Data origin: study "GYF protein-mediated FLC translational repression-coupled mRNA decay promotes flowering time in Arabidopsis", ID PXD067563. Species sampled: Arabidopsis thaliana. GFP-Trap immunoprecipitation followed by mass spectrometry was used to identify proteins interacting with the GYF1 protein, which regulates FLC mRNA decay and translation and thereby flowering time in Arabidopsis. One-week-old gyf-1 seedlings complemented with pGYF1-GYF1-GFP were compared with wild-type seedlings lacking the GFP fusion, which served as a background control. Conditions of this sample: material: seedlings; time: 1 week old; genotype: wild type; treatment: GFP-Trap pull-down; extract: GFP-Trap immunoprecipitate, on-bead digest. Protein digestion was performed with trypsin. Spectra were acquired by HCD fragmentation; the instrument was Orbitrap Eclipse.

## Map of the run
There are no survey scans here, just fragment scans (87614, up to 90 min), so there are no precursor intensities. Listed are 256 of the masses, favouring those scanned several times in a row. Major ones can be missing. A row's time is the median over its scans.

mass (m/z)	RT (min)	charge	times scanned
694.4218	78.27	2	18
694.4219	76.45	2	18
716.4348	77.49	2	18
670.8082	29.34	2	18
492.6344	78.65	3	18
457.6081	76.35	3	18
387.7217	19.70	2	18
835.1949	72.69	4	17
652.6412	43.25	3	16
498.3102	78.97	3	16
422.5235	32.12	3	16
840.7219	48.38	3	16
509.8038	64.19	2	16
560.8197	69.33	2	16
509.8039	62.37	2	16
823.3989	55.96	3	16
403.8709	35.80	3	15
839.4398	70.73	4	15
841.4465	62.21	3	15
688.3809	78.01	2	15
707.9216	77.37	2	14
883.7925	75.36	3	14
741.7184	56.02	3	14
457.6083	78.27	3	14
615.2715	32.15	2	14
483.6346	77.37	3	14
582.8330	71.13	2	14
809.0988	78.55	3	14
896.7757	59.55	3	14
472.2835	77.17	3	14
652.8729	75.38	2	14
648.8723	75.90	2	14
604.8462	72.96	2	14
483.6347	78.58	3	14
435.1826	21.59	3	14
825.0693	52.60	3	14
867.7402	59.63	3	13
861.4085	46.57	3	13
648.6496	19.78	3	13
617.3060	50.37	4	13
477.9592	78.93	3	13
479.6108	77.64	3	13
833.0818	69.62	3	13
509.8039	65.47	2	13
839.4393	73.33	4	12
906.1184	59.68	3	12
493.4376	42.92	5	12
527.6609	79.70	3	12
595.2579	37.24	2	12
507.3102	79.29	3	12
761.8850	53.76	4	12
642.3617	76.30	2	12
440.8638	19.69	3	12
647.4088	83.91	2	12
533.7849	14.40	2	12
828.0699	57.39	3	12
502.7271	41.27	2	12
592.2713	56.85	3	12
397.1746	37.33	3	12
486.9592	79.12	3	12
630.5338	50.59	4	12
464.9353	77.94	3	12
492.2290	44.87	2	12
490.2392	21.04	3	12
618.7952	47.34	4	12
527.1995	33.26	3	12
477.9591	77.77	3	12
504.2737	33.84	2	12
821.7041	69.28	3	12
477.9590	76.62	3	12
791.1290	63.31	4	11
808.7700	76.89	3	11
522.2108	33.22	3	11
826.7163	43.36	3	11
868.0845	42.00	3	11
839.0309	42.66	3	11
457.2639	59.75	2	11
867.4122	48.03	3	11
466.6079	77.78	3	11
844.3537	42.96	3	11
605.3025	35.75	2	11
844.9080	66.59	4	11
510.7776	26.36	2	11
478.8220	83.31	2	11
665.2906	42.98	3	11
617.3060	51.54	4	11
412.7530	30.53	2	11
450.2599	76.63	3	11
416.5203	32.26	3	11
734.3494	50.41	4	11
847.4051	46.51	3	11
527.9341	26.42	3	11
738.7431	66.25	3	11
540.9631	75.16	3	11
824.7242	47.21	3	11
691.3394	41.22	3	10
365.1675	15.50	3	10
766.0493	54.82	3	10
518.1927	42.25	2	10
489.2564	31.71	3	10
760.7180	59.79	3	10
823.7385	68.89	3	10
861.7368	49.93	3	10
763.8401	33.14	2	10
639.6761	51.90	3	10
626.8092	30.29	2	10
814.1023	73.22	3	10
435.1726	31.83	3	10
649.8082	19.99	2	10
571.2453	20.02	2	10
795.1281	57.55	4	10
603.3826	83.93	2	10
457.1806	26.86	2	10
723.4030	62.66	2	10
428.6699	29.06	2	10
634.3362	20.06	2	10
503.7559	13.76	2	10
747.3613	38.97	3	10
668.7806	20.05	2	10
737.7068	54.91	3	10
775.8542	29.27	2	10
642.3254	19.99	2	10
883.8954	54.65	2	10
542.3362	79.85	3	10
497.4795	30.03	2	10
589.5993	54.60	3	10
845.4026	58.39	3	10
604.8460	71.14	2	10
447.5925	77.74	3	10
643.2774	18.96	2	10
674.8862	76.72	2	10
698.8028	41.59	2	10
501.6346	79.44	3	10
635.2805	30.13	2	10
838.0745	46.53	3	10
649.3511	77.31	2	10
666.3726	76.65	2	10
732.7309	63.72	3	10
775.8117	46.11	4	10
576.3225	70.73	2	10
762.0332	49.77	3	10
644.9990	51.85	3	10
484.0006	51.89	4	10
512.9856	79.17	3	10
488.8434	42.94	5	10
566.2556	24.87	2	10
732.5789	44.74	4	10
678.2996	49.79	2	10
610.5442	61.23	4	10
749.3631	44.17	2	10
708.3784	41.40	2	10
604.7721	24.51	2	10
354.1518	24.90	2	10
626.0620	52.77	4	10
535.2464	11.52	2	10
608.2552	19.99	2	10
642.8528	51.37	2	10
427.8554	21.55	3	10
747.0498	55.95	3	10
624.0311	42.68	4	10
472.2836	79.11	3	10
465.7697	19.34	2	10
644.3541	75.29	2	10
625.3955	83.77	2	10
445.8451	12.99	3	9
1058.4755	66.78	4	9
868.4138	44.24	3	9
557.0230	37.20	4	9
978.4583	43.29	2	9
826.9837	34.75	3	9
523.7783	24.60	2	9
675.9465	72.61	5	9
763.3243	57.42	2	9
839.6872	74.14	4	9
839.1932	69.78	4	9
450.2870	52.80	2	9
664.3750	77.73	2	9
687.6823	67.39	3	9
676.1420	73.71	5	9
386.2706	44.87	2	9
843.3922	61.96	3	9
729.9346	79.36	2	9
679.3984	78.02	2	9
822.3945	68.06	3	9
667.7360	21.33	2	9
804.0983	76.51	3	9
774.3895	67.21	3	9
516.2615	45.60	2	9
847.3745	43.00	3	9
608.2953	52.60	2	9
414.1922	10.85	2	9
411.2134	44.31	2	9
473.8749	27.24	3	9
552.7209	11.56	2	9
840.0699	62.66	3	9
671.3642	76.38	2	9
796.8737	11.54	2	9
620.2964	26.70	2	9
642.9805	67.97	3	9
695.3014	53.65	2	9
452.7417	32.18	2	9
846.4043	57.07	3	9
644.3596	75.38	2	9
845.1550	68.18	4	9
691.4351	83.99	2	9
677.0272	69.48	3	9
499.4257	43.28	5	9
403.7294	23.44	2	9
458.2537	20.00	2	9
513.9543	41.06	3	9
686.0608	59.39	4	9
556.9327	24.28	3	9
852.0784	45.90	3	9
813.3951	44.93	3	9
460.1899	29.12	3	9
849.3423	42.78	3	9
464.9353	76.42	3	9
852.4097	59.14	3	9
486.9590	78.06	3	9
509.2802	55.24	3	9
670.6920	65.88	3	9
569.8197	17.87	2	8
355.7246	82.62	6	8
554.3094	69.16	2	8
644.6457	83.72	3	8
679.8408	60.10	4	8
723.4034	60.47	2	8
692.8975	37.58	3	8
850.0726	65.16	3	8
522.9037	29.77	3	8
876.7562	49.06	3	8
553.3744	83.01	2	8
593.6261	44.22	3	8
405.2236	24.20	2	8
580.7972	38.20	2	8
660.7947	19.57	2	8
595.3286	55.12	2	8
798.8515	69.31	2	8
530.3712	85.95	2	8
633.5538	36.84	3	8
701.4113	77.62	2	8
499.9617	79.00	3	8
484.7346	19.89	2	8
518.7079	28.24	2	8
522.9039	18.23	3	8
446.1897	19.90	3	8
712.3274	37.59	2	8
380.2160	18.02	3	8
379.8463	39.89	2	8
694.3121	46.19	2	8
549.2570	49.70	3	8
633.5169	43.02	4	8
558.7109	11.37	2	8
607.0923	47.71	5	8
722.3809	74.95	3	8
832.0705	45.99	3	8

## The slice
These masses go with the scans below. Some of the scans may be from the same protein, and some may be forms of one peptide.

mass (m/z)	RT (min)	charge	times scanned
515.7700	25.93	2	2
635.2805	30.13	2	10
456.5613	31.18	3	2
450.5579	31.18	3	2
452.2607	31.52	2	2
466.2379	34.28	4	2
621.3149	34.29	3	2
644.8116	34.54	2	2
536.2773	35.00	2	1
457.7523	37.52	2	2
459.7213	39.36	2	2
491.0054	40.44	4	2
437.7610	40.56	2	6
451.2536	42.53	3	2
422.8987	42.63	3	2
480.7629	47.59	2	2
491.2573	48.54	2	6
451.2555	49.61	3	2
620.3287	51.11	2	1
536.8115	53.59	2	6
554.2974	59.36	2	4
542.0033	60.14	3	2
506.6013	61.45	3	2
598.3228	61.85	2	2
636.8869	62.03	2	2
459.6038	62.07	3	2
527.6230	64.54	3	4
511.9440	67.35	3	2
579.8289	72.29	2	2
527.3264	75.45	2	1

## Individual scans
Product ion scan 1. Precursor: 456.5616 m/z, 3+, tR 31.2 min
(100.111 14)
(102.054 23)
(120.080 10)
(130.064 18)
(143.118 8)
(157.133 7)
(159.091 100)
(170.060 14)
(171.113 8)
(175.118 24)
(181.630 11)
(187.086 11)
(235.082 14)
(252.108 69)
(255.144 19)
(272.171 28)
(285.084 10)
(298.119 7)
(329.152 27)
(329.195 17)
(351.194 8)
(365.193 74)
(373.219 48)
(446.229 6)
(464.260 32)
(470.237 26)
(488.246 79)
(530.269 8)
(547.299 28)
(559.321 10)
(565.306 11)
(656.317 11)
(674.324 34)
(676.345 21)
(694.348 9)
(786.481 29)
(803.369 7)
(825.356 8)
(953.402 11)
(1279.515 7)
Likeliest peptide: NHIVTEWDTPR, almost certain
Protein: (S)-2-hydroxy-acid oxidase (AT9943_LOCUS11023, A0A7G2EKV9)
Identified fragments:
| m/z | ion |
|---|---|
| 102.05 | immonium E |
| 159.09 | immonium W |
| 175.12 | y1 |
| 235.08 | b2-NH3 |
| 252.11 | b2 |
| 255.14 | y2-NH3 |
| 272.17 | y2 |
| 329.15 | y5-NH3^2 |
| 365.19 | b3 |
| 373.22 | y3 |
| 464.26 | b4 |
| 470.24 | y4-H2O |
| 488.25 | y4 |
| 547.30 | b5-H2O |
| 565.31 | b5 |
| 656.32 | y5-H2O |
| 674.32 | y5 |
| 676.35 | b6-H2O |
| 694.35 | b6 |
| 803.37 | y6 |

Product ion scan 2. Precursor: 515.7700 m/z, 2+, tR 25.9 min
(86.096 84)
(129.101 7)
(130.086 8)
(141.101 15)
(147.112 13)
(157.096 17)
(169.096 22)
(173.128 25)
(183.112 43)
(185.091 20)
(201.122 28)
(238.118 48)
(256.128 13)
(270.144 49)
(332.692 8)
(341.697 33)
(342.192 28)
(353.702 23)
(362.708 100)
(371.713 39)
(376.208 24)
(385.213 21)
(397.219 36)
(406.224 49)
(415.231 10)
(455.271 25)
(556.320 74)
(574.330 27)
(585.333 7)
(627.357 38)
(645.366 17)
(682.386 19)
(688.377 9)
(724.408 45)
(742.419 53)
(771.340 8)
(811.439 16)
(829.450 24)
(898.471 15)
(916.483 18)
Likeliest peptide: GGDLHQYLK, highly likely
Protein: Serine/threonine-protein kinase VIK (VIK, Q9XI87)
Identified fragments:
| m/z | ion |
|---|---|
| 86.10 | immonium L/I |
| 129.10 | y1-H2O |
| 130.09 | y1-NH3 |
| 147.11 | y1 |
| 688.38 | y5 |
| 771.34 | b7 |
| 898.47 | y7-H2O |
| 916.48 | y7 |

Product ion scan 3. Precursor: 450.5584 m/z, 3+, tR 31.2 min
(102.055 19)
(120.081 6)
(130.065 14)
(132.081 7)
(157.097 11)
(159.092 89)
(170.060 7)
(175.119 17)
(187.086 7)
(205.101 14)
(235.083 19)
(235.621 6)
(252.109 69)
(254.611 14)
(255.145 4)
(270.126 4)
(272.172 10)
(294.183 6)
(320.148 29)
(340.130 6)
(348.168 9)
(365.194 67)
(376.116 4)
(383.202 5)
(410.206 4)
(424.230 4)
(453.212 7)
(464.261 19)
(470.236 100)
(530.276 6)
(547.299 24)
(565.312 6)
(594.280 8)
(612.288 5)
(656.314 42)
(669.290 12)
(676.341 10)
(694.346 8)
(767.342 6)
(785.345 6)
Compared with scan 1, the neutral mass is about 18.01 Da lighter. The peaks in common include that scan's b2, b3, b4, b5, b6, y1 and y2. Moved by the same mass: that scan's y4 to 470.24, y5 to 656.31.
Likeliest peptide: NHIVTEWDT(-h2o)PR, about even; alternatively NHIVTEWD(-h2o)TPR, less likely
The doubt is over which residue is modified.
Protein: (S)-2-hydroxy-acid oxidase (AT9943_LOCUS11023, A0A7G2EKV9)
Identified fragments, taking the likeliest candidate:
| m/z | ion |
|---|---|
| 102.06 | immonium E |
| 159.09 | immonium W |
| 175.12 | y1 |
| 235.08 | b2-NH3 |
| 235.62 | y4^2 |
| 252.11 | b2 |
| 255.15 | y2-NH3 |
| 272.17 | y2 |
| 320.15 | y5-NH3^2 |
| 348.17 | b3-NH3 |
| 365.19 | b3 |
| 453.21 | y4-NH3 |
| 464.26 | b4 |
| 470.24 | y4 |
| 547.30 | b5-H2O |
| 565.31 | b5 |
| 656.31 | y5 |
| 676.34 | b6-H2O |
| 694.35 | b6 |
| 767.34 | y6-H2O |

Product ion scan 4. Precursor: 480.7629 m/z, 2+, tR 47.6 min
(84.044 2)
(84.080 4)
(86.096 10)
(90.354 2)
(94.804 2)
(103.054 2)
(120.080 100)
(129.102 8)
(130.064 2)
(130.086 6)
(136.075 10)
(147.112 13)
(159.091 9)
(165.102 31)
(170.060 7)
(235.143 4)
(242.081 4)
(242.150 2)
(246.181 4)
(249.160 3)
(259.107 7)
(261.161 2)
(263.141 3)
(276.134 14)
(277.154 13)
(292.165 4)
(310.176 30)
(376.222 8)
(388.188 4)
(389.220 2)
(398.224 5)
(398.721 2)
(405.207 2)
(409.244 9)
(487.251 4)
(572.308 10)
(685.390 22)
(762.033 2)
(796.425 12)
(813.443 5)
Likeliest peptide: FQLYVYK, almost certain
Protein: (S)-2-hydroxy-acid oxidase (AT9943_LOCUS11023, A0A7G2EKV9) (or a close relative)
Identified fragments:
| m/z | ion |
|---|---|
| 84.04 | immonium Q-NH3 |
| 84.08 | immonium K-NH3 |
| 86.10 | immonium L/I |
| 120.08 | immonium F |
| 129.10 | y1-H2O |
| 130.09 | y1-NH3 |
| 136.08 | immonium Y |
| 147.11 | y1 |
| 235.14 | YV-CO internal |
| 242.15 | QL internal |
| 249.16 | LY-CO internal |
| 259.11 | b2-NH3 |
| 263.14 | YV internal |
| 276.13 | b2 |
| 277.15 | LY internal |
| 292.17 | y2-H2O |
| 310.18 | y2 |
| 376.22 | LYV internal |
| 389.22 | b3 |
| 409.24 | y3 |
| 572.31 | y4 |
| 685.39 | y5 |
| 796.43 | y6-NH3 |
| 813.44 | y6 |

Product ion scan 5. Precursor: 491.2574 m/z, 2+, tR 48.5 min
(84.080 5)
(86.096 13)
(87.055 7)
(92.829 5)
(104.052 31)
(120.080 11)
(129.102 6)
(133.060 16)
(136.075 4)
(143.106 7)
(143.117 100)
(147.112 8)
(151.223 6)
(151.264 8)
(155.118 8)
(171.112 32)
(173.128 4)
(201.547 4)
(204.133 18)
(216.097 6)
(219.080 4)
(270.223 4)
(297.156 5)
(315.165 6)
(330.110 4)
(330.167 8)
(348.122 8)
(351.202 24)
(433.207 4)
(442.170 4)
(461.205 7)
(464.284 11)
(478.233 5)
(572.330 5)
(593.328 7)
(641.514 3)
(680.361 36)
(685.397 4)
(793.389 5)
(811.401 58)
Likeliest peptide: AVMSELFGK, almost certain
Protein: Pyruvate dehydrogenase E1 component subunit alpha (AT9943_LOCUS7, A0A7G2DRX4)
Identified fragments:
| m/z | ion |
|---|---|
| 84.08 | immonium K-NH3 |
| 86.10 | immonium L/I |
| 104.05 | immonium M |
| 120.08 | immonium F |
| 129.10 | y1-H2O |
| 143.12 | a2 |
| 147.11 | y1 |
| 171.11 | b2 |
| 204.13 | y2 |
| 219.08 | MS internal |
| 330.11 | MSE-H2O internal |
| 330.17 | SEL internal |
| 348.12 | MSE internal |
| 351.20 | y3 |
| 461.21 | MSEL internal |
| 464.28 | y4 |
| 593.33 | y5 |
| 680.36 | y6 |
| 793.39 | y7-H2O |
| 811.40 | y7 |

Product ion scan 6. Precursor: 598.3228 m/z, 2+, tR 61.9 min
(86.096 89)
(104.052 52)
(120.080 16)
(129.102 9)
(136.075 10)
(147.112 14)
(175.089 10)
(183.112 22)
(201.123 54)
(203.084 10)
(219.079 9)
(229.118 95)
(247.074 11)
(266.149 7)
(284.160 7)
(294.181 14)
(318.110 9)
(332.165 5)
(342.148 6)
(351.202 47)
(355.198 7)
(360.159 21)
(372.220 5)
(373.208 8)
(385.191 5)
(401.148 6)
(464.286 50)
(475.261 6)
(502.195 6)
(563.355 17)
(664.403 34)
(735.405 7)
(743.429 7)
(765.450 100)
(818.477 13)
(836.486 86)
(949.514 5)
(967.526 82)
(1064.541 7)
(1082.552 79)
Likeliest peptide: IDMATTVLGFK, almost certain
Protein: (S)-2-hydroxy-acid oxidase (AT9943_LOCUS11023, A0A7G2EKV9)
Identified fragments:
| m/z | ion |
|---|---|
| 86.10 | immonium L/I |
| 104.05 | immonium M |
| 120.08 | immonium F |
| 129.10 | y1-H2O |
| 147.11 | y1 |
| 175.09 | MA-CO internal |
| 201.12 | a2 |
| 203.08 | MA internal |
| 219.08 | DM-CO internal |
| 229.12 | b2 |
| 247.07 | DM internal |
| 294.18 | y2 |
| 318.11 | DMA internal |
| 332.17 | a3 |
| 342.15 | b3-H2O |
| 351.20 | y3 |
| 360.16 | b3 |
| 373.21 | ATTV internal |
| 464.29 | y4 |
| 475.26 | y9-H2O^2 |
| 563.36 | y5 |
| 664.40 | y6 |
| 765.45 | y7 |
| 818.48 | y8-H2O |
| 836.49 | y8 |
| 949.51 | y9-H2O |
| 967.53 | y9 |
| 1064.54 | y10-H2O |
| 1082.55 | y10 |

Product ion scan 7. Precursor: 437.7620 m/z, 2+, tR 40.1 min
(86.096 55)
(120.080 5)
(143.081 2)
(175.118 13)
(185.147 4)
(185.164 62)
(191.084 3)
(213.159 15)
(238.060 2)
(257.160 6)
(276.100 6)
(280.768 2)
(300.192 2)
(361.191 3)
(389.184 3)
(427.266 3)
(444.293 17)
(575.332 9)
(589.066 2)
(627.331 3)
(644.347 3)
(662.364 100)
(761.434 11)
Likeliest peptide: LVSMGLVR, almost certain
Protein: Putative NADPH dependent mannose 6-phosphate reductase (Q8LBG6)
Identified fragments:
| m/z | ion |
|---|---|
| 86.10 | immonium L/I |
| 175.12 | y1 |
| 185.16 | a2 |
| 213.16 | b2 |
| 257.16 | y2-NH3 |
| 276.10 | SMG internal |
| 300.19 | b3 |
| 389.18 | SMGL internal |
| 427.27 | y4-NH3 |
| 444.29 | y4 |
| 575.33 | y5 |
| 662.36 | y6 |
| 761.43 | y7 |

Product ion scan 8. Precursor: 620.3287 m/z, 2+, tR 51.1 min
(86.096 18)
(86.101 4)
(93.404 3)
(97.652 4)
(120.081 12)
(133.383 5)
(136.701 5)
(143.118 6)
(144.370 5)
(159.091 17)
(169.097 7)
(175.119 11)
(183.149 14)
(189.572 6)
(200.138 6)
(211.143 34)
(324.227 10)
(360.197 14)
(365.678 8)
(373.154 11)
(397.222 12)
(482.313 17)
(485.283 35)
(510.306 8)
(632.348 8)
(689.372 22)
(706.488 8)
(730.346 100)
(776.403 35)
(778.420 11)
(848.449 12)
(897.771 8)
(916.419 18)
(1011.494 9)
Likeliest peptide: LPLWPSADNAR, almost certain
Protein: Probable fructokinase-6, chloroplastic (At1g66430, Q9C524)
Identified fragments:
| m/z | ion |
|---|---|
| 86.10 | immonium L/I |
| 159.09 | immonium W |
| 175.12 | y1 |
| 183.15 | a2 |
| 211.14 | b2 |
| 324.23 | b3 |
| 360.20 | y3 |
| 365.68 | y7^2 |
| 397.22 | PLW internal |
| 482.31 | a4 |
| 510.31 | b4 |
| 730.35 | y7 |
| 916.42 | y8 |
| 1011.49 | y9-H2O |

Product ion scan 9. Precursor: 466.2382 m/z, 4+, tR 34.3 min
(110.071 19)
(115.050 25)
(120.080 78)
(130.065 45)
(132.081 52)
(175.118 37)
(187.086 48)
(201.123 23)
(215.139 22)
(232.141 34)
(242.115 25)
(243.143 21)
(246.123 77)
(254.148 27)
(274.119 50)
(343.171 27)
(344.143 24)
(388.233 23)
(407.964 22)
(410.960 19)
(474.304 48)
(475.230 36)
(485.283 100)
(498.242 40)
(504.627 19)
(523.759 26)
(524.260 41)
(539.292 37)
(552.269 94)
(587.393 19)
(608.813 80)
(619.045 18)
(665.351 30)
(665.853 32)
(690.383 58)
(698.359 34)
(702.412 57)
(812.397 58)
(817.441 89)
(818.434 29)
Likeliest peptide: SWTGTIIGPHNTVHEGR, almost certain
Protein: Ubiquitin-conjugating enzyme E2 variant 1D (UEV1D, Q9SVD7) (or a close relative)
Identified fragments:
| m/z | ion |
|---|---|
| 110.07 | immonium H |
| 175.12 | y1 |
| 232.14 | y2 |
| 246.12 | a2 |
| 274.12 | b2 |
| 343.17 | y3-H2O |
| 475.23 | y8^2 |
| 498.24 | y4 |
| 523.76 | y9^2 |
| 552.27 | y10^2 |
| 608.81 | y11^2 |
| 665.35 | y12^2 |
| 665.85 | y12^2 isotope |
| 698.36 | y6 |
| 812.40 | y7 |
Likely interfering peptide: IDDIVTVR/2 at m/z 465.77, with b3 344.14, y4 474.30, y6 702.41, y7 817.44

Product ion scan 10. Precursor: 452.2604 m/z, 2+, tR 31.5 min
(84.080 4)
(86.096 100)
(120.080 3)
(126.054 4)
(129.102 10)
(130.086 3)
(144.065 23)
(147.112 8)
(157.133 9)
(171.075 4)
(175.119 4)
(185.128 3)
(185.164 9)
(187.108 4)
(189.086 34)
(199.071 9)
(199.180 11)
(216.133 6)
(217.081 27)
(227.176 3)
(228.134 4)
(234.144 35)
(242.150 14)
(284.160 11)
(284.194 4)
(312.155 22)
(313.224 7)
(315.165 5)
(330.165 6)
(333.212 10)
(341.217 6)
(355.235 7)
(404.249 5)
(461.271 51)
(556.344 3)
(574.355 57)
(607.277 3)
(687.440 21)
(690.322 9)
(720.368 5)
Likeliest peptide: DTIIGAVSK, almost certain
Protein: Thioredoxin M1, chloroplastic (At1g03680, O48737)
Identified fragments:
| m/z | ion |
|---|---|
| 84.08 | immonium K-NH3 |
| 86.10 | immonium L/I |
| 129.10 | y1-H2O |
| 130.09 | y1-NH3 |
| 147.11 | y1 |
| 187.11 | VS internal |
| 189.09 | a2 |
| 199.07 | b2-H2O |
| 199.18 | II-CO internal |
| 216.13 | y2-H2O |
| 217.08 | b2 |
| 227.18 | II internal |
| 228.13 | GAV internal |
| 234.14 | y2 |
| 242.15 | IGA internal |
| 284.19 | IIG internal |
| 312.16 | b3-H2O |
| 315.17 | GAVS internal |
| 330.17 | b3 |
| 333.21 | y3 |
| 341.22 | IGAV internal |
| 355.24 | IIGA internal |
| 404.25 | y4 |
| 461.27 | y5 |
| 556.34 | y6-H2O |
| 574.36 | y6 |
| 687.44 | y7 |

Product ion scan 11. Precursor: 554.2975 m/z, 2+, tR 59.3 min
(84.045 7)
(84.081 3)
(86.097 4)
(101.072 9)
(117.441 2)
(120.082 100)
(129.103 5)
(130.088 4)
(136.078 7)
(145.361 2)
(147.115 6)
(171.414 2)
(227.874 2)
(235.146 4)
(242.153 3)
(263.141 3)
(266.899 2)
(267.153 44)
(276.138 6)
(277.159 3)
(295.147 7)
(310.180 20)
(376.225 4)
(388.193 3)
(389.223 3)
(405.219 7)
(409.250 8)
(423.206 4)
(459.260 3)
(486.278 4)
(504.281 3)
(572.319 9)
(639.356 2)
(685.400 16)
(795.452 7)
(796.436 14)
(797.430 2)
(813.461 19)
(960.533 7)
Against scan 4, the neutral mass is about 147.07 Da heavier. The peaks in common include scan 4's y1, y2, y3, y4, y5 and y6. Shifted by that mass: that scan's b2 to 423.21 (b3 here).
Likeliest peptide: FFQLYVYK, almost certain
Protein: (S)-2-hydroxy-acid oxidase (AT9943_LOCUS11023, A0A7G2EKV9) (or a close relative)
Identified fragments:
| m/z | ion |
|---|---|
| 84.05 | immonium Q-NH3 |
| 84.08 | immonium K-NH3 |
| 86.10 | immonium L/I |
| 101.07 | immonium Q |
| 120.08 | immonium F |
| 129.10 | y1-H2O |
| 130.09 | y1-NH3 |
| 136.08 | immonium Y |
| 147.12 | y1 |
| 235.15 | YV-CO internal |
| 242.15 | QL internal |
| 263.14 | YV internal |
| 267.15 | a2 |
| 276.14 | FQ internal |
| 277.16 | LY internal |
| 295.15 | b2 |
| 310.18 | y2 |
| 376.23 | LYV internal |
| 389.22 | FQL internal |
| 405.22 | QLY internal |
| 409.25 | y3 |
| 423.21 | b3 |
| 572.32 | y4 |
| 685.40 | y5 |
| 796.44 | y6-NH3 |
| 813.46 | y6 |
| 960.53 | y7 |

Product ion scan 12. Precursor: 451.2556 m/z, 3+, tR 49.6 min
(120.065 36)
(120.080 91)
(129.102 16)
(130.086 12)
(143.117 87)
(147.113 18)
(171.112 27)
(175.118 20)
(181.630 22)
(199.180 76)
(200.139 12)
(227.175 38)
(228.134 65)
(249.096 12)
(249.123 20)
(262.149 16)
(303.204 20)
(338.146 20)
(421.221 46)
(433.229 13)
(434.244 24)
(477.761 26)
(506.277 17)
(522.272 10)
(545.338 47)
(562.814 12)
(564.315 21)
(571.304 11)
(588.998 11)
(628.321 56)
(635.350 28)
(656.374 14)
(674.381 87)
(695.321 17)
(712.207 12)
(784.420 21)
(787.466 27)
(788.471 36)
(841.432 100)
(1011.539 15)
Likeliest peptide: GGILGLGGVGHMGVK, almost certain
Protein: Cinnamyl alcohol dehydrogenase 4 (CAD4, P48523) (or a close relative)
Identified fragments:
| m/z | ion |
|---|---|
| 129.10 | y1-H2O |
| 130.09 | y1-NH3 |
| 147.11 | y1 |
| 200.14 | a3 |
| 228.13 | b3 |
| 303.20 | y3 |
| 421.22 | y9^2 |
| 434.24 | y4 |
| 477.76 | y10^2 |
| 506.28 | y11^2 |
| 562.81 | y12^2 |
| 571.30 | y5 |
| 628.32 | y6 |
| 784.42 | y8 |
| 841.43 | y9 |
| 1011.54 | y11 |

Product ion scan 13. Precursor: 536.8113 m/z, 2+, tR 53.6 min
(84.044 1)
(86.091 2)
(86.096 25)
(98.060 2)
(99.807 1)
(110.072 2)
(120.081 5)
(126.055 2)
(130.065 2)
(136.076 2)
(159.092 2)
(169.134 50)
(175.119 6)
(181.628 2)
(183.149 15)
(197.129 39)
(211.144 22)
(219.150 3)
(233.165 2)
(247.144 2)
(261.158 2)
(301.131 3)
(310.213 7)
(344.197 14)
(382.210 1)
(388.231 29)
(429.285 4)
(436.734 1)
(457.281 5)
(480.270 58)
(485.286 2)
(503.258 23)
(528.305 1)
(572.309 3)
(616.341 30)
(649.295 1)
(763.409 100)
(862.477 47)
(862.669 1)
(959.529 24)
Likeliest peptide: IPVFLDGGVR, almost certain
Protein: (S)-2-hydroxy-acid oxidase (AT9943_LOCUS11023, A0A7G2EKV9) (or a close relative)
Identified fragments:
| m/z | ion |
|---|---|
| 86.10 | immonium L/I |
| 120.08 | immonium F |
| 169.13 | PV-CO internal |
| 175.12 | y1 |
| 183.15 | a2 |
| 197.13 | PV internal |
| 211.14 | b2 |
| 219.15 | VF-CO internal |
| 233.17 | FL-CO internal |
| 247.14 | VF internal |
| 261.16 | FL internal |
| 310.21 | b3 |
| 344.20 | PVF internal |
| 382.21 | y7^2 |
| 388.23 | y4 |
| 429.29 | a4 |
| 457.28 | b4 |
| 480.27 | y9^2 |
| 503.26 | y5 |
| 572.31 | PVFLD internal |
| 616.34 | y6 |
| 763.41 | y7 |
| 862.48 | y8 |
| 959.53 | y9 |

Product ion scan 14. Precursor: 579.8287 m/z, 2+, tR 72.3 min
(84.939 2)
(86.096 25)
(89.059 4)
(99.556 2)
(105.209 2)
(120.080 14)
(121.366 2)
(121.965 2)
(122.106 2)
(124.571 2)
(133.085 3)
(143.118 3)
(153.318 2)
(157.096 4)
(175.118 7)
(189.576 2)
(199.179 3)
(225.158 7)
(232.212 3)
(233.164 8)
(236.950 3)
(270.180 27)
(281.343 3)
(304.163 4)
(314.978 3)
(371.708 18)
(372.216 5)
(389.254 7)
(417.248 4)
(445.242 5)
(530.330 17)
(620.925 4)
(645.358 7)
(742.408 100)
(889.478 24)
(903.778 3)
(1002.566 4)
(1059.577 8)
Likeliest peptide: VGLFPDLLER, almost certain
Protein: Protein IN CHLOROPLAST ATPASE BIOGENESIS, chloroplastic (PAB, Q94JY0)
Identified fragments:
| m/z | ion |
|---|---|
| 86.10 | immonium L/I |
| 120.08 | immonium F |
| 157.10 | b2 |
| 175.12 | y1 |
| 270.18 | b3 |
| 304.16 | y2 |
| 371.71 | y6^2 |
| 389.25 | a4 |
| 417.25 | b4 |
| 445.24 | y7^2 |
| 530.33 | y4 |
| 645.36 | y5 |
| 742.41 | b7 |
| 889.48 | y7 |
| 1002.57 | y8 |
| 1059.58 | y9 |

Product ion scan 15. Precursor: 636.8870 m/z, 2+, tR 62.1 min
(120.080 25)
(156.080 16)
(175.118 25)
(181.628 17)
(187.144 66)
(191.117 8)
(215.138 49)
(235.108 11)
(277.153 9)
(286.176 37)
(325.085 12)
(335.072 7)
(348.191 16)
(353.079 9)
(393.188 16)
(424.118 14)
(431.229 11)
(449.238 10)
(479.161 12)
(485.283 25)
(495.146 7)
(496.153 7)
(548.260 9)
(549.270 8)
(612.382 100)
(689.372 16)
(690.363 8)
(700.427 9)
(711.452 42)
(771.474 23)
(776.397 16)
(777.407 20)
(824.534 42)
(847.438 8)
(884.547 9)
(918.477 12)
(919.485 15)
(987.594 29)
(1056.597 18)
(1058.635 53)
Likeliest peptide: TLAYLVPVIQR, almost certain
Protein: DEAD-box ATP-dependent RNA helicase 50 (RH50, Q8GUG7)
Identified fragments:
| m/z | ion |
|---|---|
| 175.12 | y1 |
| 187.14 | a2 |
| 215.14 | b2 |
| 235.11 | AY internal |
| 277.15 | YL internal |
| 286.18 | b3 |
| 348.19 | LAY internal |
| 431.23 | b4-H2O |
| 449.24 | b4 |
| 612.38 | y5 |
| 711.45 | y6 |
| 824.53 | y7 |
| 987.59 | y8 |
| 1058.64 | y9 |

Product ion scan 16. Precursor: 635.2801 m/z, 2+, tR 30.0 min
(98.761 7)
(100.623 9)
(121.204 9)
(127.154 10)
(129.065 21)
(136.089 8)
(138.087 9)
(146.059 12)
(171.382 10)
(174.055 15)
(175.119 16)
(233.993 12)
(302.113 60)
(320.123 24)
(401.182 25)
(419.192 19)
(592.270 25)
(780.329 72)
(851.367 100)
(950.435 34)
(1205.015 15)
Likeliest peptide: unassigned

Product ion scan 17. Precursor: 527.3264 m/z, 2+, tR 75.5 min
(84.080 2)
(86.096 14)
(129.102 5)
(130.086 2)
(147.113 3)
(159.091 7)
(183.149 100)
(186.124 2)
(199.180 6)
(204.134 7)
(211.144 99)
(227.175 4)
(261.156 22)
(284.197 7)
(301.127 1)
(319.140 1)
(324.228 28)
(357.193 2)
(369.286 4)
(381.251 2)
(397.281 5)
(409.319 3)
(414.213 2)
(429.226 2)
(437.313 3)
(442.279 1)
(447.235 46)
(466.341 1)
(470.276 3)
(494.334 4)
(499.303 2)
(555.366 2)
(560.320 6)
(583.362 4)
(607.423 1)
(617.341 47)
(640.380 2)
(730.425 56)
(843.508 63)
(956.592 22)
Likeliest peptide: PLILGIWGGK, almost certain
Protein: Ribulose bisphosphate carboxylase/oxygenase activase, chloroplastic (RCA, P10896)
Identified fragments:
| m/z | ion |
|---|---|
| 84.08 | immonium K-NH3 |
| 86.10 | immonium L/I |
| 129.10 | y1-H2O |
| 130.09 | y1-NH3 |
| 147.11 | y1 |
| 159.09 | immonium W |
| 183.15 | a2 |
| 186.12 | y2-H2O |
| 199.18 | LI-CO internal |
| 204.13 | y2 |
| 211.14 | b2 |
| 227.18 | LI internal |
| 261.16 | y3 |
| 284.20 | ILG internal |
| 301.13 | WGG internal |
| 324.23 | b3 |
| 357.19 | GIW internal |
| 397.28 | LILG internal |
| 409.32 | a4 |
| 414.21 | GIWG internal |
| 429.23 | y4-H2O |
| 437.31 | b4 |
| 447.24 | y4 |
| 466.34 | a5 |
| 470.28 | LGIW internal |
| 494.33 | b5 |
| 560.32 | y5 |
| 607.42 | b6 |
| 617.34 | y6 |
| 730.43 | y7 |
| 843.51 | y8 |
| 956.59 | y9 |

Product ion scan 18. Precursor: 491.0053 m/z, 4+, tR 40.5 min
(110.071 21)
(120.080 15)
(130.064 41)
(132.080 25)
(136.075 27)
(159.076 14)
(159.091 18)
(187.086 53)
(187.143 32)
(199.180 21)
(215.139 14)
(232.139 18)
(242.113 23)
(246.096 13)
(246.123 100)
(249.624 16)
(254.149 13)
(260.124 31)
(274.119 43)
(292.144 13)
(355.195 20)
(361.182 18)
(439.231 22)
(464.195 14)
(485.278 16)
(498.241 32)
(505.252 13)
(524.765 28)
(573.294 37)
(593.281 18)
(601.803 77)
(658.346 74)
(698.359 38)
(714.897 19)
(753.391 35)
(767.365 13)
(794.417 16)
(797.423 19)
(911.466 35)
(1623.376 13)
Likeliest peptide: SWTGTIIGPHNVTVHEGR, almost certain
Protein: a variant or close relative of Ubiquitin-conjugating enzyme E2 variant 1D (UEV1D, Q9SVD7)
Identified fragments:
| m/z | ion |
|---|---|
| 110.07 | immonium H |
| 159.08 | TG internal |
| 159.09 | immonium W |
| 187.14 | TI-CO internal |
| 215.14 | TI internal |
| 232.14 | y2 |
| 242.11 | TGT-H2O internal |
| 246.12 | a2 |
| 249.62 | y4^2 |
| 260.12 | TGT internal |
| 274.12 | b2 |
| 361.18 | y3 |
| 439.23 | y12^3 |
| 498.24 | y4 |
| 524.77 | y9^2 |
| 573.29 | y10^2 |
| 601.80 | y11^2 |
| 658.35 | y12^2 |
| 698.36 | y6 |
| 797.42 | y7 |
| 911.47 | y8 |

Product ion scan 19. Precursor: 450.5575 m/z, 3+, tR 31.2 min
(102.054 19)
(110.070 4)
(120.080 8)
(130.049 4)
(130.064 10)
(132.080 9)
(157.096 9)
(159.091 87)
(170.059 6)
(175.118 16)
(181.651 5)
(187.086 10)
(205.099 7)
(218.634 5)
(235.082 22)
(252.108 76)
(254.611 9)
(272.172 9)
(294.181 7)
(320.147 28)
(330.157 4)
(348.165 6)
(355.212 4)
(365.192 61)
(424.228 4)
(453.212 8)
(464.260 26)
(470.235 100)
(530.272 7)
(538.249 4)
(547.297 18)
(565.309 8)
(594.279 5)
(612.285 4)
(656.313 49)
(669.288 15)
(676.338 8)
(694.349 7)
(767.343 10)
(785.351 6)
Against scan 1, this peptide measures about 18.01 Da lighter. Recurring here: that scan's b2, b3, b4, b5, b6, y1 and y2. Shifted by that mass: that scan's y3 to 355.21, y4 to 470.24, y5 to 656.31, y6 to 785.35.
Likeliest peptide: NHIVTEWDT(-h2o)PR, more likely than not; alternatively NHIVTEWD(-h2o)TPR, less likely
The doubt is over which residue is modified.
Protein: (S)-2-hydroxy-acid oxidase (AT9943_LOCUS11023, A0A7G2EKV9)
Identified fragments, taking the likeliest candidate:
| m/z | ion |
|---|---|
| 102.05 | immonium E |
| 110.07 | immonium H |
| 159.09 | immonium W |
| 175.12 | y1 |
| 235.08 | b2-NH3 |
| 252.11 | b2 |
| 272.17 | y2 |
| 320.15 | y5-NH3^2 |
| 348.17 | b3-NH3 |
| 355.21 | y3 |
| 365.19 | b3 |
| 453.21 | y4-NH3 |
| 464.26 | b4 |
| 470.24 | y4 |
| 547.30 | b5-H2O |
| 565.31 | b5 |
| 656.31 | y5 |
| 676.34 | b6-H2O |
| 694.35 | b6 |
| 767.34 | y6-H2O |
| 785.35 | y6 |

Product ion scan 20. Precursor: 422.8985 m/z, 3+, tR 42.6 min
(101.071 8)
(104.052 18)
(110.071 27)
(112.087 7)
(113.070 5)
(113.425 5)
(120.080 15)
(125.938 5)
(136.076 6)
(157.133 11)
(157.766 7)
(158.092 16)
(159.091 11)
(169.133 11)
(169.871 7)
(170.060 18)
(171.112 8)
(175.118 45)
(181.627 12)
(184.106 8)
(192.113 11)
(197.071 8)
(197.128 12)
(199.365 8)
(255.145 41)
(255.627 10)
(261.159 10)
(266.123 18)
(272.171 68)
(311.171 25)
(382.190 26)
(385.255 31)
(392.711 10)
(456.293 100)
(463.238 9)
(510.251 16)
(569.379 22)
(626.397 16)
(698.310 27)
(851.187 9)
Likeliest peptide: MLHQMGLALPR, almost certain
Protein: Flavonol 3-O-glucosyltransferase (UGT78D2, Q9LFJ8) (or a close relative)
Identified fragments:
| m/z | ion |
|---|---|
| 101.07 | immonium Q |
| 104.05 | immonium M |
| 110.07 | immonium H |
| 112.09 | immonium R-NH3 |
| 158.09 | y1-NH3 |
| 171.11 | GL internal |
| 175.12 | y1 |
| 255.15 | y2-NH3 |
| 255.63 | b4^2 |
| 266.12 | HQ internal |
| 272.17 | y2 |
| 382.19 | b3 |
| 385.26 | y3 |
| 456.29 | y4 |
| 510.25 | b4 |
| 569.38 | y5 |
| 626.40 | y6 |
| 698.31 | b6 |

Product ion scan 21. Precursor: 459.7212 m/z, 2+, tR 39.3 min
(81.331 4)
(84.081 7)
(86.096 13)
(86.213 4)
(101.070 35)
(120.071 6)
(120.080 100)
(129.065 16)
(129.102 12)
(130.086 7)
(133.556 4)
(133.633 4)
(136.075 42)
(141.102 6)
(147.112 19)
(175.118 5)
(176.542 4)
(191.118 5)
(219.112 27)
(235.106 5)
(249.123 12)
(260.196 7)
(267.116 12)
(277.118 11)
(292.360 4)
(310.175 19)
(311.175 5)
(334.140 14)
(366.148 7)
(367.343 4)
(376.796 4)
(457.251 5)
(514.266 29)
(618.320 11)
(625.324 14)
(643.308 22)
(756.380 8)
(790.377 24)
Likeliest peptide: GAFEGFYK, almost certain
Protein: Cytochrome b-c1 complex subunit 9, mitochondrial (QCR9, Q9LXJ2)
Identified fragments:
| m/z | ion |
|---|---|
| 84.08 | immonium K-NH3 |
| 101.07 | a2 |
| 120.08 | immonium F |
| 129.07 | b2 |
| 129.10 | y1-H2O |
| 130.09 | y1-NH3 |
| 136.08 | immonium Y |
| 147.11 | y1 |
| 191.12 | AF-CO internal |
| 219.11 | AF internal |
| 249.12 | y4-NH3^2 |
| 277.12 | FE internal |
| 310.18 | y2 |
| 334.14 | FEG internal |
| 514.27 | y4 |
| 643.31 | y5 |
| 790.38 | y6 |

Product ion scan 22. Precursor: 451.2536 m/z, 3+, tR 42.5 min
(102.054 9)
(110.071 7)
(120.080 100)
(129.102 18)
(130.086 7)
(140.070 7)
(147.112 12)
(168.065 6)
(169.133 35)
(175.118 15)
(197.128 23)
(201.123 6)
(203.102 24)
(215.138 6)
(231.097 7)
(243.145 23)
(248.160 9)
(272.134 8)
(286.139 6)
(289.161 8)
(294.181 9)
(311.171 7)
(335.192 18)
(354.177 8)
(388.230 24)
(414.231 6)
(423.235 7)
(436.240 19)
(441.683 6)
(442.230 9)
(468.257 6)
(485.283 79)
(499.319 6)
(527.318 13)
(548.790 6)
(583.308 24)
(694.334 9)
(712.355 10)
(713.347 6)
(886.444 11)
Likeliest peptide: IKDLGLEFTSTK, almost certain
Protein: Cinnamoyl-CoA reductase 1 (CCR1, Q9S9N9)
Identified fragments:
| m/z | ion |
|---|---|
| 102.05 | immonium E |
| 120.08 | immonium F |
| 129.10 | y1-H2O |
| 130.09 | y1-NH3 |
| 147.11 | y1 |
| 248.16 | y2 |
| 286.14 | DLG internal |
| 335.19 | y3 |
| 414.23 | KDLG internal |
| 436.24 | y4 |
| 527.32 | b5 |
| 583.31 | y5 |
| 694.33 | y6-H2O |
| 712.36 | y6 |

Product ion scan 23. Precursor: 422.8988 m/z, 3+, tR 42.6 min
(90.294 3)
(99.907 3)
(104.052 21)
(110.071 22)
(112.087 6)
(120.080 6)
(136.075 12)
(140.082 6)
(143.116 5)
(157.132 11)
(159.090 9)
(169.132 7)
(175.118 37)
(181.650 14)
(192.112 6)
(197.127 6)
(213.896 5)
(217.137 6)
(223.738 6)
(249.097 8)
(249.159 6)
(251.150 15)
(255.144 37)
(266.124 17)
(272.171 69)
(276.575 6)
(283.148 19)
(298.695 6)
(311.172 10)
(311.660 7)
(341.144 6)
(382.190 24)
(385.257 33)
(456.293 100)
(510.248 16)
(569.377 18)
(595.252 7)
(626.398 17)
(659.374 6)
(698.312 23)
The same precursor as scan 20 and at about the same time. The peaks in common include that scan's b4, b6, y1, y2, y3, y4, y5 and y6.
Likeliest peptide: MLHQMGLALPR, almost certain
Protein: Flavonol 3-O-glucosyltransferase (UGT78D2, Q9LFJ8) (or a close relative)
Identified fragments:
| m/z | ion |
|---|---|
| 104.05 | immonium M |
| 110.07 | immonium H |
| 112.09 | immonium R-NH3 |
| 175.12 | y1 |
| 217.14 | a2 |
| 251.15 | LH internal |
| 255.14 | y2-NH3 |
| 266.12 | HQ internal |
| 272.17 | y2 |
| 341.14 | b6-NH3^2 |
| 382.19 | b3 |
| 385.26 | y3 |
| 456.29 | y4 |
| 510.25 | b4 |
| 569.38 | y5 |
| 626.40 | y6 |
| 698.31 | b6 |

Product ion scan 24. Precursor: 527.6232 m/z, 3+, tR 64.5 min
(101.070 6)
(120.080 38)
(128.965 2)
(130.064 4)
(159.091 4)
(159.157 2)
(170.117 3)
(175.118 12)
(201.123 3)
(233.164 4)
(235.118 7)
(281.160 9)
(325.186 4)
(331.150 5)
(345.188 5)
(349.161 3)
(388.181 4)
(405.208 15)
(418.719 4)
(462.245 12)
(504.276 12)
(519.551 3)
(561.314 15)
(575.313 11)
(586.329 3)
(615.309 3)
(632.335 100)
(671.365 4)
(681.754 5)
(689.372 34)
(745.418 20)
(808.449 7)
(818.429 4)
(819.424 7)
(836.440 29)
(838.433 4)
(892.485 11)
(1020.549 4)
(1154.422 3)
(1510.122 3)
Likeliest peptide: HPNIVQFLGAVTER, almost certain
Protein: Serine/threonine-protein kinase VIK (VIK, Q9XI87)
Identified fragments:
| m/z | ion |
|---|---|
| 101.07 | immonium Q |
| 120.08 | immonium F |
| 175.12 | y1 |
| 201.12 | VT internal |
| 235.12 | b2 |
| 281.16 | b5^2 |
| 325.19 | PNI internal |
| 331.15 | b3-H2O |
| 345.19 | b6^2 |
| 349.16 | b3 |
| 388.18 | y3-NH3 |
| 405.21 | y3 |
| 418.72 | b7^2 |
| 462.25 | b4 |
| 504.28 | y4 |
| 561.31 | b5 |
| 575.31 | y5 |
| 615.31 | y6-NH3 |
| 632.34 | y6 |
| 671.37 | b6-H2O |
| 689.37 | b6 |
| 745.42 | y7 |
| 808.45 | a7 |
| 818.43 | b7-H2O |
| 836.44 | b7 |
| 892.49 | y8 |
| 1020.55 | y9 |

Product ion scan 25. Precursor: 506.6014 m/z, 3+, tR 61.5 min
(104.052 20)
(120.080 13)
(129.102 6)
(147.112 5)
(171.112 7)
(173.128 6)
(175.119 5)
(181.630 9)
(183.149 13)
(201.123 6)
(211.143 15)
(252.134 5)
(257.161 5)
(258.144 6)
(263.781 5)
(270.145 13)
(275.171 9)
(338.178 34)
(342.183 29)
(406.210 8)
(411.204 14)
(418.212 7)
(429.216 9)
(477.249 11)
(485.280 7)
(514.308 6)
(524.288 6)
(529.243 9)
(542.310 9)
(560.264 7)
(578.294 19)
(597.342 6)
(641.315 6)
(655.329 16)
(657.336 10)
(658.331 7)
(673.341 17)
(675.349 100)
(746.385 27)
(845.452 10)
Likeliest peptide: ISMPIMVAPTAMQK, almost certain
Protein: (S)-2-hydroxy-acid oxidase (AT9943_LOCUS11023, A0A7G2EKV9)
Identified fragments:
| m/z | ion |
|---|---|
| 104.05 | immonium M |
| 129.10 | y1-H2O |
| 147.11 | y1 |
| 171.11 | VA internal |
| 173.13 | a2 |
| 183.15 | PI-CO internal |
| 201.12 | b2 |
| 211.14 | PI internal |
| 252.13 | APT-H2O internal |
| 257.16 | y2-H2O |
| 258.14 | y2-NH3 |
| 270.15 | APT internal |
| 275.17 | y2 |
| 338.18 | y6^2 |
| 342.18 | MPI internal |
| 406.21 | y3 |
| 411.20 | b4-H2O |
| 429.22 | b4 |
| 477.25 | y4 |
| 524.29 | b5-H2O |
| 529.24 | PTAMQ internal |
| 578.29 | y5 |
| 655.33 | b6-H2O |
| 657.34 | y6-H2O |
| 673.34 | b6 |
| 675.35 | y6 |
| 746.39 | y7 |
| 845.45 | y8 |

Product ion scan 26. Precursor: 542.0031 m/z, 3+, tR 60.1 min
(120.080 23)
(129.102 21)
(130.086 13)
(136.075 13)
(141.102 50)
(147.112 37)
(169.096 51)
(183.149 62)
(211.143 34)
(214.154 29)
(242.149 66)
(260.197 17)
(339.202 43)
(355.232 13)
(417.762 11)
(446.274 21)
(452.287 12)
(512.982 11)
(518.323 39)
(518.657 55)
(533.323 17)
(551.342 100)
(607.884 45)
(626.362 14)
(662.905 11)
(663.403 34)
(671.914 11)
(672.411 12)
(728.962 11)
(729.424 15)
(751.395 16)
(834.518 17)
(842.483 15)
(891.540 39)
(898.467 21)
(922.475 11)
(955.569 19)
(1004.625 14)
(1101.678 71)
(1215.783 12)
Likeliest peptide: APLQLPIGPHQVLLK, almost certain
Protein: hypothetical protein (AT9943_LOCUS3462, A0A7G2E2S3)
Identified fragments:
| m/z | ion |
|---|---|
| 129.10 | y1-H2O |
| 130.09 | y1-NH3 |
| 141.10 | a2 |
| 147.11 | y1 |
| 169.10 | b2 |
| 183.15 | PL-CO internal |
| 211.14 | PL internal |
| 214.15 | LQ-CO internal |
| 242.15 | LQ internal |
| 260.20 | y2 |
| 339.20 | PLQ internal |
| 355.23 | LQL internal |
| 417.76 | y7^2 |
| 446.27 | y8^2 |
| 452.29 | PLQL internal |
| 518.32 | y14^3 |
| 518.66 | y14^3 isotope |
| 551.34 | y10^2 |
| 607.88 | y11^2 |
| 626.36 | b12^2 |
| 663.40 | y12-NH3^2 |
| 671.91 | y12^2 |
| 672.41 | y12^2 isotope |
| 834.52 | y7 |
| 891.54 | y8 |
| 1004.63 | y9 |
| 1101.68 | y10 |

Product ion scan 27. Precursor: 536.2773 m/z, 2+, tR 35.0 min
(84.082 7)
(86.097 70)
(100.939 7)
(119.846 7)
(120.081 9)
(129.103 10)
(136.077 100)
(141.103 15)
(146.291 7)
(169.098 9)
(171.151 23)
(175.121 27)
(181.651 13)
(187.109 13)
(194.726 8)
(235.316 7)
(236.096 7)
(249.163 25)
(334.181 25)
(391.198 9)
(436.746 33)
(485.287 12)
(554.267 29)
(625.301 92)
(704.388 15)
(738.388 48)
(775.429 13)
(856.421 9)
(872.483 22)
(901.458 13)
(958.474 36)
Likeliest peptide: LGYIAYSER, almost certain
Protein: Aromatic aminotransferase ISS1 (ISS1, Q9C969)
Identified fragments:
| m/z | ion |
|---|---|
| 86.10 | immonium L/I |
| 136.08 | immonium Y |
| 175.12 | y1 |
| 334.18 | b3 |
| 391.20 | y3 |
| 554.27 | y4 |
| 625.30 | y5 |
| 738.39 | y6 |
| 901.46 | y7 |
| 958.47 | y8 |

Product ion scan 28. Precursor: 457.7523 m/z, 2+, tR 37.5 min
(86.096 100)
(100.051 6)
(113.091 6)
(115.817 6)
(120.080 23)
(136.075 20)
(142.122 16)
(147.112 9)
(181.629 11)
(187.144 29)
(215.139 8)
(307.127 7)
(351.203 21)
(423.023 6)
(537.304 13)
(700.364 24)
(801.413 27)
Likeliest peptide: ITYSVGFK, almost certain
Protein: Indole-3-acetaldehyde oxidase (AAO2, Q7G192)
Identified fragments:
| m/z | ion |
|---|---|
| 86.10 | immonium L/I |
| 120.08 | immonium F |
| 136.08 | immonium Y |
| 147.11 | y1 |
| 187.14 | a2 |
| 215.14 | b2 |
| 351.20 | y3 |
| 537.30 | y5 |
| 700.36 | y6 |
| 801.41 | y7 |

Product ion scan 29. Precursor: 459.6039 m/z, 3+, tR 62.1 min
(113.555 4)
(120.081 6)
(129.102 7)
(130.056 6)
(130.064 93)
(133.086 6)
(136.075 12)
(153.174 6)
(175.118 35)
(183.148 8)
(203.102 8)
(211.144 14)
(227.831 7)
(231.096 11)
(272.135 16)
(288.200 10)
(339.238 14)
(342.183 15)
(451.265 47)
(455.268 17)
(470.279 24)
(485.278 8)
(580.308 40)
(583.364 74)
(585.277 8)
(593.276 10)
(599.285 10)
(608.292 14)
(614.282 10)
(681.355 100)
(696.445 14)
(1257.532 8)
Likeliest peptide: KPLMLITEYLR, almost certain
Protein: Serine/threonine-protein kinase VIK (VIK, Q9XI87)
Identified fragments:
| m/z | ion |
|---|---|
| 136.08 | immonium Y |
| 175.12 | y1 |
| 183.15 | PL-CO internal |
| 203.10 | TE-CO internal |
| 211.14 | PL internal |
| 231.10 | TE internal |
| 288.20 | y2 |
| 339.24 | b3 |
| 342.18 | PLM internal |
| 451.27 | y3 |
| 455.27 | PLML internal |
| 470.28 | b4 |
| 580.31 | y4 |
| 583.36 | b5 |
| 681.36 | y5 |
| 696.45 | b6 |

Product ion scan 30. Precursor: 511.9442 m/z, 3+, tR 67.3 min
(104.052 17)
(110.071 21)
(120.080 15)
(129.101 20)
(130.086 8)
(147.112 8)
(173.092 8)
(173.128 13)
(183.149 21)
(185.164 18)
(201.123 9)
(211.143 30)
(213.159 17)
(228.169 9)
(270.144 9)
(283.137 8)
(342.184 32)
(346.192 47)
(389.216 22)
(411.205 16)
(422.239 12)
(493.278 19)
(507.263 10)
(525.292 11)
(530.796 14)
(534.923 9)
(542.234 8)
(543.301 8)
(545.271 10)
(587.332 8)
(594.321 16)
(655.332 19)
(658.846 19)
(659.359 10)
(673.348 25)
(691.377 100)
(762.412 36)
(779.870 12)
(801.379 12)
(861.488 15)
Likeliest peptide: ISMPIMVAPTAFQK, almost certain
Protein: (S)-2-hydroxy-acid oxidase (AT9943_LOCUS11023, A0A7G2EKV9)
Identified fragments:
| m/z | ion |
|---|---|
| 104.05 | immonium M |
| 120.08 | immonium F |
| 129.10 | y1-H2O |
| 130.09 | y1-NH3 |
| 147.11 | y1 |
| 173.09 | TA internal |
| 173.13 | a2 |
| 183.15 | PI-CO internal |
| 201.12 | b2 |
| 211.14 | PI internal |
| 270.14 | APT internal |
| 342.18 | MPI internal |
| 346.19 | y6^2 |
| 411.21 | b4-H2O |
| 422.24 | y3 |
| 493.28 | y4 |
| 545.27 | PTAFQ internal |
| 594.32 | y5 |
| 655.33 | b6-H2O |
| 658.85 | y12-NH3^2 |
| 673.35 | b6 |
| 691.38 | y6 |
| 762.41 | y7 |
| 861.49 | y8 |

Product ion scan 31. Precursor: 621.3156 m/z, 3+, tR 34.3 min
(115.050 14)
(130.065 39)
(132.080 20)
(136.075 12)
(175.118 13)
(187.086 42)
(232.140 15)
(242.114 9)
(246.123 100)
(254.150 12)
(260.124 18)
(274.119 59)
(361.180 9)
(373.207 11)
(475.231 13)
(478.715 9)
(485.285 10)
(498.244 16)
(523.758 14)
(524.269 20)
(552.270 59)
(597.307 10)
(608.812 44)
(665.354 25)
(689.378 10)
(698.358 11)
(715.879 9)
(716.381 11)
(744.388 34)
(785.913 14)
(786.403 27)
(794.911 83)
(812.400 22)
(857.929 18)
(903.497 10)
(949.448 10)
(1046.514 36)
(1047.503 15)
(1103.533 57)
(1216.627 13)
Same neutral mass as scan 9, in a different charge state and at about the same time. The peaks in common include scan 9's y4, y6, y7, y8^2, y9^2, y10^2, y11^2 and y12^2.
Likeliest peptide: SWTGTIIGPHNTVHEGR, almost certain
Protein: Ubiquitin-conjugating enzyme E2 variant 1D (UEV1D, Q9SVD7) (or a close relative)
Identified fragments:
| m/z | ion |
|---|---|
| 175.12 | y1 |
| 232.14 | y2 |
| 242.11 | TGT-H2O internal |
| 246.12 | a2 |
| 260.12 | TGT internal |
| 274.12 | b2 |
| 361.18 | y3 |
| 373.21 | TGTI internal |
| 475.23 | y8^2 |
| 498.24 | y4 |
| 523.76 | y9^2 |
| 552.27 | y10^2 |
| 597.31 | y5 |
| 608.81 | y11^2 |
| 665.35 | y12^2 |
| 698.36 | y6 |
| 715.88 | y13^2 |
| 716.38 | y13^2 isotope |
| 744.39 | y14^2 |
| 785.91 | y15-H2O^2 |
| 786.40 | y15-NH3^2 |
| 794.91 | y15^2 |
| 812.40 | y7 |
| 949.45 | y8 |
| 1046.51 | y9 |
| 1103.53 | y10 |
| 1216.63 | y11 |

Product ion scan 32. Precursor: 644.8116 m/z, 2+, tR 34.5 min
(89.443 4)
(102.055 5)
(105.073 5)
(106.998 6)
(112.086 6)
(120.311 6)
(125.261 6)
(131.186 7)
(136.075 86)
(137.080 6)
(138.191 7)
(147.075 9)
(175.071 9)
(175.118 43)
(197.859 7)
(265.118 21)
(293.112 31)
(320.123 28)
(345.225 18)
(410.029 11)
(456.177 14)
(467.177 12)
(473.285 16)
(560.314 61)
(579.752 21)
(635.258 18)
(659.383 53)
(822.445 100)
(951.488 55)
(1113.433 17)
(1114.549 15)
Likeliest peptide: SSYEYVSQGLR, almost certain
Protein: Ribulose bisphosphate carboxylase/oxygenase activase, chloroplastic (RCA, P10896)
Identified fragments:
| m/z | ion |
|---|---|
| 102.06 | immonium E |
| 112.09 | immonium R-NH3 |
| 136.08 | immonium Y |
| 137.08 | immonium Y isotope |
| 147.08 | a2 |
| 175.07 | b2 |
| 175.12 | y1 |
| 265.12 | YE-CO internal |
| 293.11 | YE internal |
| 320.12 | b3-H2O |
| 345.23 | y3 |
| 456.18 | YEY internal |
| 467.18 | b4 |
| 473.29 | y4 |
| 560.31 | y5 |
| 659.38 | y6 |
| 822.45 | y7 |
| 951.49 | y8 |
| 1114.55 | y9 |

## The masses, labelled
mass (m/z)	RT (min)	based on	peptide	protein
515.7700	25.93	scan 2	GGDLHQYLK	VIK
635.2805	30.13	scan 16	not assigned	-
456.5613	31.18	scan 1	NHIVTEWDTPR	(S)-2-hydroxy-acid oxidase (A0A7G2EKV9)
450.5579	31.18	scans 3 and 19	NHIVTEWDT(-h2o)PR (site uncertain)	(S)-2-hydroxy-acid oxidase (A0A7G2EKV9)
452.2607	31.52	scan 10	DTIIGAVSK	At1g03680
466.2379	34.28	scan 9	SWTGTIIGPHNTVHEGR	UEV1D (or a close relative)
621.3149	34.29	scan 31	SWTGTIIGPHNTVHEGR	UEV1D (or a close relative)
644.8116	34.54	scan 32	SSYEYVSQGLR	RCA
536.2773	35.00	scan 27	LGYIAYSER	ISS1
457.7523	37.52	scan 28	ITYSVGFK	AAO2
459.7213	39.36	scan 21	GAFEGFYK	QCR9
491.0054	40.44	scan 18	SWTGTIIGPHNVTVHEGR	a variant or close relative of UEV1D
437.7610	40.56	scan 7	LVSMGLVR	Putative NADPH dependent mannose 6-phosphate reductase (Q8LBG6)
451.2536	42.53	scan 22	IKDLGLEFTSTK	CCR1
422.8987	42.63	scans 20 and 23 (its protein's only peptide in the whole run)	MLHQMGLALPR	UGT78D2 (or a close relative) (rests on one peptide)
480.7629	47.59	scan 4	FQLYVYK	(S)-2-hydroxy-acid oxidase (A0A7G2EKV9) (or a close relative)
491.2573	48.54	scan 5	AVMSELFGK	Pyruvate dehydrogenase E1 component subunit alpha (A0A7G2DRX4)
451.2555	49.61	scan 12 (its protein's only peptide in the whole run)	GGILGLGGVGHMGVK	CAD4 (or a close relative) (rests on one peptide)
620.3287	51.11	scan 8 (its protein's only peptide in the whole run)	LPLWPSADNAR	At1g66430 (rests on one peptide)
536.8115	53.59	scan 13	IPVFLDGGVR	(S)-2-hydroxy-acid oxidase (A0A7G2EKV9) (or a close relative)
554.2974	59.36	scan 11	FFQLYVYK	(S)-2-hydroxy-acid oxidase (A0A7G2EKV9) (or a close relative)
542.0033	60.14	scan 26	APLQLPIGPHQVLLK	hypothetical protein (A0A7G2E2S3)
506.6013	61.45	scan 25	ISMPIMVAPTAMQK	(S)-2-hydroxy-acid oxidase (A0A7G2EKV9)
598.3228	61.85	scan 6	IDMATTVLGFK	(S)-2-hydroxy-acid oxidase (A0A7G2EKV9)
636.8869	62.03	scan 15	TLAYLVPVIQR	RH50
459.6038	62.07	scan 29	KPLMLITEYLR	VIK
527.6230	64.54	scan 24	HPNIVQFLGAVTER	VIK
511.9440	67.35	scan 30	ISMPIMVAPTAFQK	(S)-2-hydroxy-acid oxidase (A0A7G2EKV9)
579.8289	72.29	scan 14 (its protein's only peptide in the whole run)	VGLFPDLLER	PAB (rests on one peptide)
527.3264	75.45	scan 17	PLILGIWGGK	RCA

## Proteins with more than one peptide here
- Scans 1, 3, 4, 6, 11, 13, 19, 25 and 30: 7 peptides of (S)-2-hydroxy-acid oxidase (AT9943_LOCUS11023, A0A7G2EKV9). These scans cover residues 58-82, 125-132, 352-362, 446-459 and 657-666 of its 744 residues. 3 of the peptides could also come from a close relative.
- Scans 2, 24 and 29: 3 peptides of Serine/threonine-protein kinase VIK (VIK, Q9XI87). These scans cover residues 217-250 of its 438 residues.
- Scans 9, 18 and 31: 2 peptides of Ubiquitin-conjugating enzyme E2 variant 1D (UEV1D, Q9SVD7) or of its close relatives.
- Scans 17 and 32: 2 peptides of Ribulose bisphosphate carboxylase/oxygenase activase, chloroplastic (RCA, P10896). These scans cover residues 110-120 and 158-167 of its 474 residues.